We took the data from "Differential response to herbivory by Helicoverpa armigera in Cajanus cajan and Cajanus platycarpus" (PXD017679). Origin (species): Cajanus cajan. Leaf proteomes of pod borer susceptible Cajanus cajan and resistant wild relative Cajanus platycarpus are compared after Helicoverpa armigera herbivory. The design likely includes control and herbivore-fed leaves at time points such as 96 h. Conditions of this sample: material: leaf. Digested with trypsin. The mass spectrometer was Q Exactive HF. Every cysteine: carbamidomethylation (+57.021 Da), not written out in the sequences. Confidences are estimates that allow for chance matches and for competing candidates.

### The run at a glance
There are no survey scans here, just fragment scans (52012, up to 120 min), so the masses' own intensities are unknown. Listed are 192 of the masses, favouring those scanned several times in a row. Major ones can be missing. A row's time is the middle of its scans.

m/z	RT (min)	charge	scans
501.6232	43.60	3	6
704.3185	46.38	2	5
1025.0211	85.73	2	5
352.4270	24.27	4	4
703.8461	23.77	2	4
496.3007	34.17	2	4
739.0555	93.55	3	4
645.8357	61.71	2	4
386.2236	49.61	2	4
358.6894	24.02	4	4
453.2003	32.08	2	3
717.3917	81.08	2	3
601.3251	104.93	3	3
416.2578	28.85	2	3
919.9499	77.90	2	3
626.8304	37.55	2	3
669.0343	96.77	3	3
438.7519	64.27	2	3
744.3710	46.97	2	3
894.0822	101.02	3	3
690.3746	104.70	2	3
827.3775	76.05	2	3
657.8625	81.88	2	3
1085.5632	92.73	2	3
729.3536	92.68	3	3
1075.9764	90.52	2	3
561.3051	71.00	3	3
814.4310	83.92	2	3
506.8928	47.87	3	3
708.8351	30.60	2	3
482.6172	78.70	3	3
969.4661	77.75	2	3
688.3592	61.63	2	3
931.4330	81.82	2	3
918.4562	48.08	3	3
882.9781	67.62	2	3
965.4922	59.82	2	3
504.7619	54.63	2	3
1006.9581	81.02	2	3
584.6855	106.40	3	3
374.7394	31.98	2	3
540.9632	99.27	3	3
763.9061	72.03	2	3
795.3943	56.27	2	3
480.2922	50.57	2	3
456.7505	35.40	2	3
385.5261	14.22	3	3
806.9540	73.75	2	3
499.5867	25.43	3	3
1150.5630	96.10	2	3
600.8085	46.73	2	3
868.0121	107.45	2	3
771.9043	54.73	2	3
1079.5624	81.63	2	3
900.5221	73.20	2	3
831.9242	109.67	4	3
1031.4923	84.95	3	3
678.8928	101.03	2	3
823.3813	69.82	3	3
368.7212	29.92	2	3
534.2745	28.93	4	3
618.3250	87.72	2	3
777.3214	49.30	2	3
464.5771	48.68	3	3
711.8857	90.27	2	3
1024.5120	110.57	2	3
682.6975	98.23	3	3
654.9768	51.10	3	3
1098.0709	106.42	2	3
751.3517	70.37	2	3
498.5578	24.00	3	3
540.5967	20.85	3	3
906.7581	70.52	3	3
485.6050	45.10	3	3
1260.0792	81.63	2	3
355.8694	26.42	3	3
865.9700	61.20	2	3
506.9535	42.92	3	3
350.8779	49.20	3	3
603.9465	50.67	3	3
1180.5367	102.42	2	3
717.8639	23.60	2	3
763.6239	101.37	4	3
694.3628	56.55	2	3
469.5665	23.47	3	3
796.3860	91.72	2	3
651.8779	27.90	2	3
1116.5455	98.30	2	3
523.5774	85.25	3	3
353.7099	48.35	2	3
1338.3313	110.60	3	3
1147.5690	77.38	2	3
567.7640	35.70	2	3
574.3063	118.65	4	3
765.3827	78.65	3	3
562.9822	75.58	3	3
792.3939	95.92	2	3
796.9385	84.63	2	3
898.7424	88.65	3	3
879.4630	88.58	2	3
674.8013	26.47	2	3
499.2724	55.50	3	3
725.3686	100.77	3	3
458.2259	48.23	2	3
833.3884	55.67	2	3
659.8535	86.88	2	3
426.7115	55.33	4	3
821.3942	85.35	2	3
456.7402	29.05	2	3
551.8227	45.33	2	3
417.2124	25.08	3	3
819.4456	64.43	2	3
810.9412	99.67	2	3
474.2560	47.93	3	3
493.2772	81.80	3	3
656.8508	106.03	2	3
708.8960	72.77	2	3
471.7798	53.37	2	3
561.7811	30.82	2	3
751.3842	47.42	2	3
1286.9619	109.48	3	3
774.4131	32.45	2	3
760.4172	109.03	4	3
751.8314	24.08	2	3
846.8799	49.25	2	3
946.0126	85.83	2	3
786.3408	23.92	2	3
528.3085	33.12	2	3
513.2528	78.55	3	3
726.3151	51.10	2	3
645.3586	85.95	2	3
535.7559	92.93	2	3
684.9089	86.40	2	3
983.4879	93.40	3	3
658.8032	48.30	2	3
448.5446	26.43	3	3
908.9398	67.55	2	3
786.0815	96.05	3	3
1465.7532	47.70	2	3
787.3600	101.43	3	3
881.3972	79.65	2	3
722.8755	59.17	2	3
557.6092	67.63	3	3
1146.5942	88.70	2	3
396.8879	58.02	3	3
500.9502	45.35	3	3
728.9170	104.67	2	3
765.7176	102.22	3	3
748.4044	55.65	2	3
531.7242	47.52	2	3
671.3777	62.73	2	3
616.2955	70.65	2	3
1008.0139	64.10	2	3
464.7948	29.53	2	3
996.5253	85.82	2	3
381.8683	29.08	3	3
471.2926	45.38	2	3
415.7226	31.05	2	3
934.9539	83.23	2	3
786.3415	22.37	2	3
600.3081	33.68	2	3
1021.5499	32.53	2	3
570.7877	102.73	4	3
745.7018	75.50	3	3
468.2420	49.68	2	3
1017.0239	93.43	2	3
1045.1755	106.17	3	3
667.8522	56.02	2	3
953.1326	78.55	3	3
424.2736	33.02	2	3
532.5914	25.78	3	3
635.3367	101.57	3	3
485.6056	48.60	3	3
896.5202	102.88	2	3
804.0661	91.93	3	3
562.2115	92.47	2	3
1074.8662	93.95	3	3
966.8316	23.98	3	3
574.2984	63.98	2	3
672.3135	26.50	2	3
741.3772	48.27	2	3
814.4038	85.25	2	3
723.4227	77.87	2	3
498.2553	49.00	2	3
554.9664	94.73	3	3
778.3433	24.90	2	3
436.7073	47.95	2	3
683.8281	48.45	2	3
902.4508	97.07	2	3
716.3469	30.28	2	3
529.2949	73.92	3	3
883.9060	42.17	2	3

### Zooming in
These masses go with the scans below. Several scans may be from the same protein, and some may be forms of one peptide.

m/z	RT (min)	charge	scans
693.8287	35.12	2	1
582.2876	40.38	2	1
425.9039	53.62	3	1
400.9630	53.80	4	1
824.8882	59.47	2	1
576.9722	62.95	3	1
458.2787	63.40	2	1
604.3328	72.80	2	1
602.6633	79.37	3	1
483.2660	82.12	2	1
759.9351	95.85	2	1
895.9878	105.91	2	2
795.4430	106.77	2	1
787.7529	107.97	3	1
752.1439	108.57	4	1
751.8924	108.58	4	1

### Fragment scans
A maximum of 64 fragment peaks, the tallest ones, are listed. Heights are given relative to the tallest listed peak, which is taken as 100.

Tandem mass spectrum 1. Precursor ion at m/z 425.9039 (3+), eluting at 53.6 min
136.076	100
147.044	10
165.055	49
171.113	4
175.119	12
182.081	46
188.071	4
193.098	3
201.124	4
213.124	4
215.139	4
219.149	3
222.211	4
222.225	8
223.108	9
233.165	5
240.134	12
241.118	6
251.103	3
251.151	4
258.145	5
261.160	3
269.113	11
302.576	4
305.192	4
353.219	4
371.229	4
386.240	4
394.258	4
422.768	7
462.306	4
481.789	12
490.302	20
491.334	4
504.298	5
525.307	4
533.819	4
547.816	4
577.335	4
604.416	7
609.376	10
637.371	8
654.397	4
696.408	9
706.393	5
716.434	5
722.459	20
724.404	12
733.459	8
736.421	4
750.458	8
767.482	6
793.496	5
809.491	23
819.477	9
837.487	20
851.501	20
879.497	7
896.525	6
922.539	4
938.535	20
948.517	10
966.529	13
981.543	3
Interpreted peaks: none made
Potential peptides: no confident match

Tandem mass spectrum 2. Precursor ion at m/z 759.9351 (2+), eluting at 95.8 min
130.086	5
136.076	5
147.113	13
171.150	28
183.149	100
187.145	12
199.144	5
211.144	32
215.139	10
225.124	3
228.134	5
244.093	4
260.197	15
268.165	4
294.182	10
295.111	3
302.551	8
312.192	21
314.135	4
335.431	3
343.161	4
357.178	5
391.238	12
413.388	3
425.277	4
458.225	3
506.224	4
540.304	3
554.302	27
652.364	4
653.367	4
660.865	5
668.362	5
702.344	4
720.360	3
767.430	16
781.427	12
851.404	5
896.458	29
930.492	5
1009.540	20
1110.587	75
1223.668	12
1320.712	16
Interpreted peaks:
130.09 y1-NH3
136.08 immonium Y
147.11 y1
171.15 a2
183.15 int PI-CO
187.15 int IT-CO
199.14 b2
211.14 int PI
215.14 int IT
228.13 int QV
244.09 int DQ
260.20 y2
294.18 int PIT-H2O
295.11 int YM
312.19 int PIT
343.16 int DQV
357.18 int LDQ
391.24 y3
425.28 int PITL
458.23 int TLDQ
506.22 int DQVY
540.30 int PITLD
554.30 y4
653.37 y5
660.87 y11 2+
668.36 int PITLDQ
781.43 y6
896.46 y7
1009.54 y8
1110.59 y9
1223.67 y10
Potential peptides:
#1 VVPITLDQVYMLK, 0.99
Protein: Protein TIC 22, chloroplastic (KK1_019114, A0A151TBX8)

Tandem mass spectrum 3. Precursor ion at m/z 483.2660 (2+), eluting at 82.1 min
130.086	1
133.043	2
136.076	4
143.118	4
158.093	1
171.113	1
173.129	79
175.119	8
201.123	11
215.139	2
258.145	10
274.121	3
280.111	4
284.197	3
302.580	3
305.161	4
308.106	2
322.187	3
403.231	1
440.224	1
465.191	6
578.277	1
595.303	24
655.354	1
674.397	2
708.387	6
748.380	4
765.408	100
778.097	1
Interpreted peaks:
133.04 immonium C(cam)
143.12 int IG-CO
158.09 y1-NH3
171.11 int IG
173.13 a2
175.12 y1
201.12 b2
258.15 b3
274.12 int LC
280.11 int CF-CO
284.20 int IGL
305.16 y2-NH3
308.11 int CF
322.19 y2
465.19 y3-NH3
578.28 y4-NH3
595.30 y4
708.39 y5
748.38 y6-NH3
765.41 y6
Potential peptides:
#1 SIGLLCFR, 0.99
Protein: Protein TIC 22, chloroplastic (KK1_019114, A0A151TBX8)

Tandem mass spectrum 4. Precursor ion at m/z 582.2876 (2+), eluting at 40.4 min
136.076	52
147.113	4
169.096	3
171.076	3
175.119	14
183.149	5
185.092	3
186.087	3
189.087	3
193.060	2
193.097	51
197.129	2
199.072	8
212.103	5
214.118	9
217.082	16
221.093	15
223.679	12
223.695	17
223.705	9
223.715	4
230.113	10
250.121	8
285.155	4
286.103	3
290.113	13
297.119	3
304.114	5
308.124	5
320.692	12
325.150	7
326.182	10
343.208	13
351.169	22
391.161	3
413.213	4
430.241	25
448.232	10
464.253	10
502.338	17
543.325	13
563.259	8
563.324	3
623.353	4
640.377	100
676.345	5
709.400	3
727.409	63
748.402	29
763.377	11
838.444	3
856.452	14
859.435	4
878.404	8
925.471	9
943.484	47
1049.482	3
Interpreted peaks:
136.08 immonium Y
169.10 int PA
175.12 y1
185.09 int SP
189.09 int SE-CO
193.10 a2
199.07 int SE-H2O
217.08 int SE
221.09 b2
286.10 int SES-H2O
290.11 b3-H2O
304.11 int SES
308.12 b3
320.69 y6 2+
326.18 y3-NH3
343.21 y3
413.21 y4-NH3
430.24 y4
543.33 y5
623.35 y6-NH3
640.38 y6
709.40 y7-H2O
727.41 y7
838.44 y8-H2O
856.45 y8
925.47 y9-H2O
943.48 y9
Potential peptides:
#1 GYSESPISPAR, 0.99
Protein: Prenyl transferase (KK1_041522, A0A151R459)
Looks chimeric with: NGNDSLDICR (2+), giving y3 448.23, y4 563.26, y5 676.35, y6 763.38, y7 878.40

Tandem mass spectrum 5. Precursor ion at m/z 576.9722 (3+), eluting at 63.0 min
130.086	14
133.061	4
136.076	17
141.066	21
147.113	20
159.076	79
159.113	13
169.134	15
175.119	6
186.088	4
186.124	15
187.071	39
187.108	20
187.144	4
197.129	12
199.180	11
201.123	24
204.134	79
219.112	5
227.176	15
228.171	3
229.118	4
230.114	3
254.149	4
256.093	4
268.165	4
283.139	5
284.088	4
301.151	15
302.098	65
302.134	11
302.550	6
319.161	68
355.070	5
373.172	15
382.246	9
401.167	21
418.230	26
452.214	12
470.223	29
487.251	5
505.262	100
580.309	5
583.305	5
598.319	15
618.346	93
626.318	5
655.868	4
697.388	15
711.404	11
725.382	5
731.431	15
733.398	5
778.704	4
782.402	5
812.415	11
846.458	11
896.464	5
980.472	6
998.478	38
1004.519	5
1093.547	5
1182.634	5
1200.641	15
Interpreted peaks: none made
Potential peptides: no reliable match

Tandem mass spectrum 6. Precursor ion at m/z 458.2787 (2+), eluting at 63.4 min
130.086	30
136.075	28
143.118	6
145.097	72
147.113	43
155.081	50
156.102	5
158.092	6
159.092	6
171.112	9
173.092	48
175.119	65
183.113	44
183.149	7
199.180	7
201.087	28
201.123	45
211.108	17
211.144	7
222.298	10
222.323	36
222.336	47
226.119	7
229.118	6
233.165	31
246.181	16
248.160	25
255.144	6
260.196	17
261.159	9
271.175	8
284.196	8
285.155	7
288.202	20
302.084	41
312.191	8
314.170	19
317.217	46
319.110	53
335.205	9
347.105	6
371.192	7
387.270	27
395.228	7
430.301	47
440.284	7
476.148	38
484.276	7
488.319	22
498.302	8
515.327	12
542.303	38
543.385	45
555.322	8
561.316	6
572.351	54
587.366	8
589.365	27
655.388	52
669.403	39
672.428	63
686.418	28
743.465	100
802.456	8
Interpreted peaks:
130.09 y1-NH3
145.10 a2
147.11 y1
155.08 b2-H2O
173.09 b2
226.12 b3-H2O
260.20 y2
284.20 int LLG
314.17 int AEL
317.22 y3
430.30 y4
543.39 y5
672.43 y6
743.47 y7
Potential peptides:
#1 ATAELLGLK, 0.98
Protein: Prenyl transferase (KK1_041522, A0A151R459)

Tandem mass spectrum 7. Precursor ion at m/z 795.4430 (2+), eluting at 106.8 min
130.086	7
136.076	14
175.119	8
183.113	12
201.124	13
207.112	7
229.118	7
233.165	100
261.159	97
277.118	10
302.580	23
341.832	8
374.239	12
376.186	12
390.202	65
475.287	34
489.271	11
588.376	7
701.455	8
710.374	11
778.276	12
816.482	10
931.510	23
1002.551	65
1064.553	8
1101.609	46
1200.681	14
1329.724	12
Interpreted peaks:
130.09 y1-NH3
201.12 int EV-CO
229.12 int EV
233.17 a2
261.16 b2
277.12 int FE
374.24 y3
376.19 int FEV
390.20 b3
475.29 y4
489.27 b4
588.38 y5
701.46 y6
816.48 y7
931.51 y8
1002.55 y9
1101.61 y10
1200.68 y11
1329.72 b12
Potential peptides:
#1 LFEVVADDLLTLNK, 0.99
Protein: Prenyl transferase (KK1_041522, A0A151R459)

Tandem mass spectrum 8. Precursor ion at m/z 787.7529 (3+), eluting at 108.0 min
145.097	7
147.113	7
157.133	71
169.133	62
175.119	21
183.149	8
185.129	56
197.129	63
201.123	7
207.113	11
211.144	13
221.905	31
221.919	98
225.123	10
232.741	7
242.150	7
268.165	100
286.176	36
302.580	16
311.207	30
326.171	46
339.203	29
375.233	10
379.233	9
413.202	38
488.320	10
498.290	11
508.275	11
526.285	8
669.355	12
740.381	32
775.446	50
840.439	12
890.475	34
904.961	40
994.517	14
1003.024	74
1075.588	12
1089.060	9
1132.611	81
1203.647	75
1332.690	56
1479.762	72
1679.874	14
Interpreted peaks:
157.13 a2
169.13 int PV-CO
175.12 y1
185.13 b2
197.13 int PV
201.12 int SL
268.17 b3-H2O
286.18 b3
326.17 int PVE
339.20 b4-H2O
375.23 y3
413.20 int PVES
488.32 y4
526.29 int PVESL
740.38 y13 2+
775.45 y6
840.44 y15 2+
890.48 y7
904.96 y16 2+
994.52 y18-NH3 2+
1003.02 y18 2+
1075.59 y9
1089.06 y20 2+
1132.61 y10
1203.65 y11
1332.69 y12
1479.76 y13
1679.87 y15
Potential peptides:
#1 ALTAPVESLFEAGGKDTWLSIR, 0.99
Protein: Protein ROOT HAIR DEFECTIVE 3 homolog (KK1_037609, A0A151RF05)

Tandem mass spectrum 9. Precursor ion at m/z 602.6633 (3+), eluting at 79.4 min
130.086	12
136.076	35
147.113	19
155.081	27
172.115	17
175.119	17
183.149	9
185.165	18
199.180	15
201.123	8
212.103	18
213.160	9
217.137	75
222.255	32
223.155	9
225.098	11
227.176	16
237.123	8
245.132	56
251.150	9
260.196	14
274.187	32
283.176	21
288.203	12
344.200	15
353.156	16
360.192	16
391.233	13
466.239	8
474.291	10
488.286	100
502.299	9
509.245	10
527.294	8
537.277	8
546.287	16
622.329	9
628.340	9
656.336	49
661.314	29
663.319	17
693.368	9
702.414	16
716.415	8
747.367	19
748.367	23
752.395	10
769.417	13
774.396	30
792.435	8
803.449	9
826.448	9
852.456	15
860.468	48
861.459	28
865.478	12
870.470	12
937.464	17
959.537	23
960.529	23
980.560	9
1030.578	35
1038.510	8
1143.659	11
Interpreted peaks:
130.09 y1-NH3
147.11 y1
155.08 b2
212.10 b3
260.20 y2
353.16 int SQH
466.24 int SQHI
474.29 y4
537.28 b12-NH3 2+
663.32 b7
716.42 y6
803.45 y7
826.45 y16 2+
860.47 y8
959.54 y9
1030.58 y10
1143.66 y11
Potential peptides:
#1 GPGVSQHIAVGSLEDVLK, 0.99
Protein: Protein TIC 22, chloroplastic (KK1_019114, A0A151TBX8)
Looks chimeric with: MLVIGSDPPFK (2+), giving b2 245.13, b3 344.20, y3 391.23, y4 488.29, y7 747.37

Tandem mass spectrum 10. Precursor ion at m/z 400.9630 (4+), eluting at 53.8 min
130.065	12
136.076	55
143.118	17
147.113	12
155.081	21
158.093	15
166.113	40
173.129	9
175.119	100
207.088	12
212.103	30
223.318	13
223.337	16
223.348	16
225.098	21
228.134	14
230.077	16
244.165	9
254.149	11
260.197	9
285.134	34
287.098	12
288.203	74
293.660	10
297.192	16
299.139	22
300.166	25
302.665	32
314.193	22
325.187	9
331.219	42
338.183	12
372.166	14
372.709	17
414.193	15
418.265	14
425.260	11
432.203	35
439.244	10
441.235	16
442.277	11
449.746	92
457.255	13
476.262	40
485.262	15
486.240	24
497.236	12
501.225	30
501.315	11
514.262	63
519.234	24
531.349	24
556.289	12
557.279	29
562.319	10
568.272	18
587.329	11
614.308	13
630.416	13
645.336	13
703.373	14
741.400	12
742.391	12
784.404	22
Interpreted peaks:
155.08 int PG
158.09 y1-NH3
166.11 y2 2+
175.12 y1
207.09 int HS-H2O
212.10 int PGG
225.10 int HS
228.13 int GGL
285.13 int FH
300.17 y9 3+
314.19 y2-NH3
325.19 int PGGL
331.22 y2
338.18 int HSI
372.17 int FHS
372.71 y7 2+
414.19 b3-H2O
432.20 b3
441.24 y9-NH3 2+
449.75 y9 2+
476.26 y10-H2O 2+
485.26 y10 2+
486.24 y4-NH3
501.23 b4-H2O
519.23 b4
556.29 y5-H2O
557.28 y5-NH3
614.31 b5-H2O
645.34 y13-NH3 2+
784.40 y8-NH3
Potential peptides:
#1 FFHSIAPGGLAGDRR, 0.99
Protein: Protein ROOT HAIR DEFECTIVE 3 homolog (KK1_037609, A0A151RF05)

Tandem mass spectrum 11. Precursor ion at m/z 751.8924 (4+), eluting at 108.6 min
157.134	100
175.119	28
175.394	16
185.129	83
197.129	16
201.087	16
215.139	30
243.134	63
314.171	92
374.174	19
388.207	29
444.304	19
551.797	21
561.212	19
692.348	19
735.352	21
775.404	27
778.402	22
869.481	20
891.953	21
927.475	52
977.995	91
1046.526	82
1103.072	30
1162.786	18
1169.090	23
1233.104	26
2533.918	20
Interpreted peaks:
157.13 a2
175.12 y1
185.13 b2
201.09 int AE
215.14 int EI-CO
243.13 int EI
314.17 b3
374.17 int IEM
388.21 y6 2+
444.30 y3
551.80 y9 2+
735.35 y12 2+
775.40 y6
891.95 y15 2+
927.48 y16 2+
978.00 y17 2+
1046.53 y18 2+
1103.07 y19 2+
1233.10 y21 2+
Potential peptides:
#1 LAEIIEMIHTASLIHDDVLDESDLRR, 0.99
Protein: Prenyl transferase (KK1_041522, A0A151R459)

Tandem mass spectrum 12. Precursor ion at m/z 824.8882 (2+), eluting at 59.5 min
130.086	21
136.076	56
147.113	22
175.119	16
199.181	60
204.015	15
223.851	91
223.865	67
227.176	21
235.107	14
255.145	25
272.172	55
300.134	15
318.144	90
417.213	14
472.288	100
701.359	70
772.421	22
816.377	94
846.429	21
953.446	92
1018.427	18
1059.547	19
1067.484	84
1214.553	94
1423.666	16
Interpreted peaks:
175.12 y1
235.11 b2
255.15 y2-NH3
272.17 y2
318.14 b3-H2O
417.21 b4-H2O
472.29 y4
701.36 y6
816.38 y7
953.45 y8
1067.48 y9
1214.55 y10
Potential peptides:
#1 FSTVFNHDNDSLPR, 0.99
Protein: Protein ROOT HAIR DEFECTIVE 3 homolog (KK1_037609, A0A151RF05)

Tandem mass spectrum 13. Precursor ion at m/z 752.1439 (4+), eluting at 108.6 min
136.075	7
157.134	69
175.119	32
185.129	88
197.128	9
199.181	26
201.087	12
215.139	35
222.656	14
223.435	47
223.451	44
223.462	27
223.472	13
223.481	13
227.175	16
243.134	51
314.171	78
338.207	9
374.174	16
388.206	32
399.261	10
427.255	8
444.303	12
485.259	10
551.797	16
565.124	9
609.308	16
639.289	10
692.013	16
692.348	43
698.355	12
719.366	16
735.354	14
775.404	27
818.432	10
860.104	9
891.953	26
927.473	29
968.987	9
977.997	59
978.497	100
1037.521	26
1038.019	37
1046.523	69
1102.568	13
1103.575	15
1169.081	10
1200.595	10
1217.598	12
Interpreted peaks:
157.13 a2
175.12 y1
185.13 b2
199.18 int II-CO
201.09 int AE
215.14 int EI-CO
222.66 y3 2+
227.18 int II
243.13 int EI
314.17 b3
374.17 int IEM
388.21 y6 2+
399.26 a4
427.26 b4
444.30 y3
485.26 int EIIE
551.80 y9 2+
609.31 y10 2+
735.35 y12 2+
775.40 y6
860.10 y22 3+
891.95 y15 2+
927.47 y16 2+
968.99 y17-H2O 2+
978.00 y17 2+
978.50 y17 2+ iso1
1037.52 y18-H2O 2+
1038.02 y18-NH3 2+
1046.52 y18 2+
1200.60 y10-NH3
1217.60 y10
Potential peptides:
#1 LAEIIEMIHTASLIHDDVLDESDLRR with an M+1 precursor, 0.99
Protein: Prenyl transferase (KK1_041522, A0A151R459)

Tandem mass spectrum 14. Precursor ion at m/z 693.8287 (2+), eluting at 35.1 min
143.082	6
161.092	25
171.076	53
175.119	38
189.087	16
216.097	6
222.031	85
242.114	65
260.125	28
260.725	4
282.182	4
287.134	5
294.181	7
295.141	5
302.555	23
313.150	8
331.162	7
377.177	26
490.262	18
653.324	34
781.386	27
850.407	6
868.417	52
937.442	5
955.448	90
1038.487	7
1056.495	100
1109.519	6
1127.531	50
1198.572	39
Interpreted peaks:
143.08 int AA
161.09 a2
171.08 b2-H2O
175.12 y1
189.09 b2
216.10 int SQ
242.11 b3-H2O
260.13 b3
313.15 b4-H2O
331.16 b4
377.18 y3
490.26 y4
653.32 y5
781.39 y6
850.41 y7-H2O
868.42 y7
937.44 y8-H2O
955.45 y8
1038.49 y9-H2O
1056.50 y9
1109.52 y10-H2O
1127.53 y10
1198.57 y11
Potential peptides:
#1 TSAATSSQYISDR, 0.99
Protein: Protein ROOT HAIR DEFECTIVE 3 homolog (KK1_037609, A0A151RF05)

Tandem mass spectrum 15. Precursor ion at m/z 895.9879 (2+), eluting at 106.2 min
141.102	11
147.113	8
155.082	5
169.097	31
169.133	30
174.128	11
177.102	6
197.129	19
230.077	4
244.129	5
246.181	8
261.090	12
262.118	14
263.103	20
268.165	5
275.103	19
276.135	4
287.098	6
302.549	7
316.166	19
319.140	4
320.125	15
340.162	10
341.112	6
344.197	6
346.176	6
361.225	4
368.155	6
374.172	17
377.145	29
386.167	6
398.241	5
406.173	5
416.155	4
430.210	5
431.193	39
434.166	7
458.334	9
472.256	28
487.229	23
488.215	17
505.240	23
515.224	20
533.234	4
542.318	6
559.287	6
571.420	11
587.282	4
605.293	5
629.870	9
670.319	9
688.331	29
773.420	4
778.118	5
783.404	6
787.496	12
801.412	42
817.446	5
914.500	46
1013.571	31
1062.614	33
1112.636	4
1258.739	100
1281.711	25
Interpreted peaks:
147.11 y1
246.18 y2
262.12 b3
320.13 int GFD
344.20 int PVF
377.15 b4
406.17 a5
416.16 b5-H2O
434.17 b5
458.33 y4
472.26 int PVFQ
505.24 a6
515.22 b6-H2O
533.23 b6
559.29 int PVFQS
571.42 y5
629.87 y11 2+
688.33 int PVFQSE
787.50 y7
1062.61 y9
1258.74 y11
Potential peptides:
#1 GGFDGVPVFQSELLVVK, 0.99
Protein: Protein TIC 22, chloroplastic (KK1_019114, A0A151TBX8)

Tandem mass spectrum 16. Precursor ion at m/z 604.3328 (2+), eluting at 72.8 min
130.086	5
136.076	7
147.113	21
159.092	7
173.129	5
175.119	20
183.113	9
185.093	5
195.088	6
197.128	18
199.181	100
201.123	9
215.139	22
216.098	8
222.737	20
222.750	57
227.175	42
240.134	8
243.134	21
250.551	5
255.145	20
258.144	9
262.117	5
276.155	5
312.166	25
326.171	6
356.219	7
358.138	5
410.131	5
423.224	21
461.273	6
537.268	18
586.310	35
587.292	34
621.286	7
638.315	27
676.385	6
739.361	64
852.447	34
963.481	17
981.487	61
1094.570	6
Interpreted peaks:
130.09 y1-NH3
147.11 y1
197.13 int IT-H2O
199.18 a2
215.14 int IT
216.10 int TN
227.18 b2
243.13 int LE
258.14 y2-H2O
262.12 int NF
276.16 y2
356.22 b3
423.22 y3
537.27 y4
621.29 y5-NH3
638.32 y5
739.36 y6
852.45 y7
963.48 y8-H2O
981.49 y8
1094.57 y9
Potential peptides:
#1 LLEITTNFEK, 0.99
Protein: Protein ROOT HAIR DEFECTIVE 3 homolog (KK1_037609, A0A151RF05)

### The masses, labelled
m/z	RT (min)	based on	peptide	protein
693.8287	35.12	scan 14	TSAATSSQYISDR	Protein ROOT HAIR DEFECTIVE 3 homolog (A0A151RF05)
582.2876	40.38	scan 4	GYSESPISPAR	Prenyl transferase (A0A151R459)
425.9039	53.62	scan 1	unknown	-
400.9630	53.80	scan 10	FFHSIAPGGLAGDRR	Protein ROOT HAIR DEFECTIVE 3 homolog (A0A151RF05)
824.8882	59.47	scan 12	FSTVFNHDNDSLPR	Protein ROOT HAIR DEFECTIVE 3 homolog (A0A151RF05)
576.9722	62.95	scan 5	unknown	-
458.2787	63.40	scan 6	ATAELLGLK	Prenyl transferase (A0A151R459)
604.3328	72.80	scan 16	LLEITTNFEK	Protein ROOT HAIR DEFECTIVE 3 homolog (A0A151RF05)
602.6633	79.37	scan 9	GPGVSQHIAVGSLEDVLK	Protein TIC 22, chloroplastic (A0A151TBX8)
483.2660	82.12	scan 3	SIGLLCFR	Protein TIC 22, chloroplastic (A0A151TBX8)
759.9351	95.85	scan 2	VVPITLDQVYMLK	Protein TIC 22, chloroplastic (A0A151TBX8)
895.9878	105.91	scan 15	GGFDGVPVFQSELLVVK	Protein TIC 22, chloroplastic (A0A151TBX8)
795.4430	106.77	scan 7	LFEVVADDLLTLNK	Prenyl transferase (A0A151R459)
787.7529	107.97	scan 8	ALTAPVESLFEAGGKDTWLSIR	Protein ROOT HAIR DEFECTIVE 3 homolog (A0A151RF05)
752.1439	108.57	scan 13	LAEIIEMIHTASLIHDDVLDESDLRR with an M+1 precursor	Prenyl transferase (A0A151R459)
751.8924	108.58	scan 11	LAEIIEMIHTASLIHDDVLDESDLRR	Prenyl transferase (A0A151R459)

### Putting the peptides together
- Scans 2, 3, 9 and 15: 4 peptides of Protein TIC 22, chloroplastic (KK1_019114, A0A151TBX8). These scans cover residues 90-97, 121-133, 160-176 and 205-222 of its 254 residues.
- Scans 4, 6, 7, 11 and 13: 4 peptides of Prenyl transferase (KK1_041522, A0A151R459). These scans cover residues 94-118, 157-165 and 174-199 of its 424 residues.
- Scans 8, 10, 12, 14 and 16: 5 peptides of Protein ROOT HAIR DEFECTIVE 3 homolog (KK1_037609, A0A151RF05). These scans cover residues 238-252, 452-461, 466-487, 549-562 and 612-624 of its 822 residues.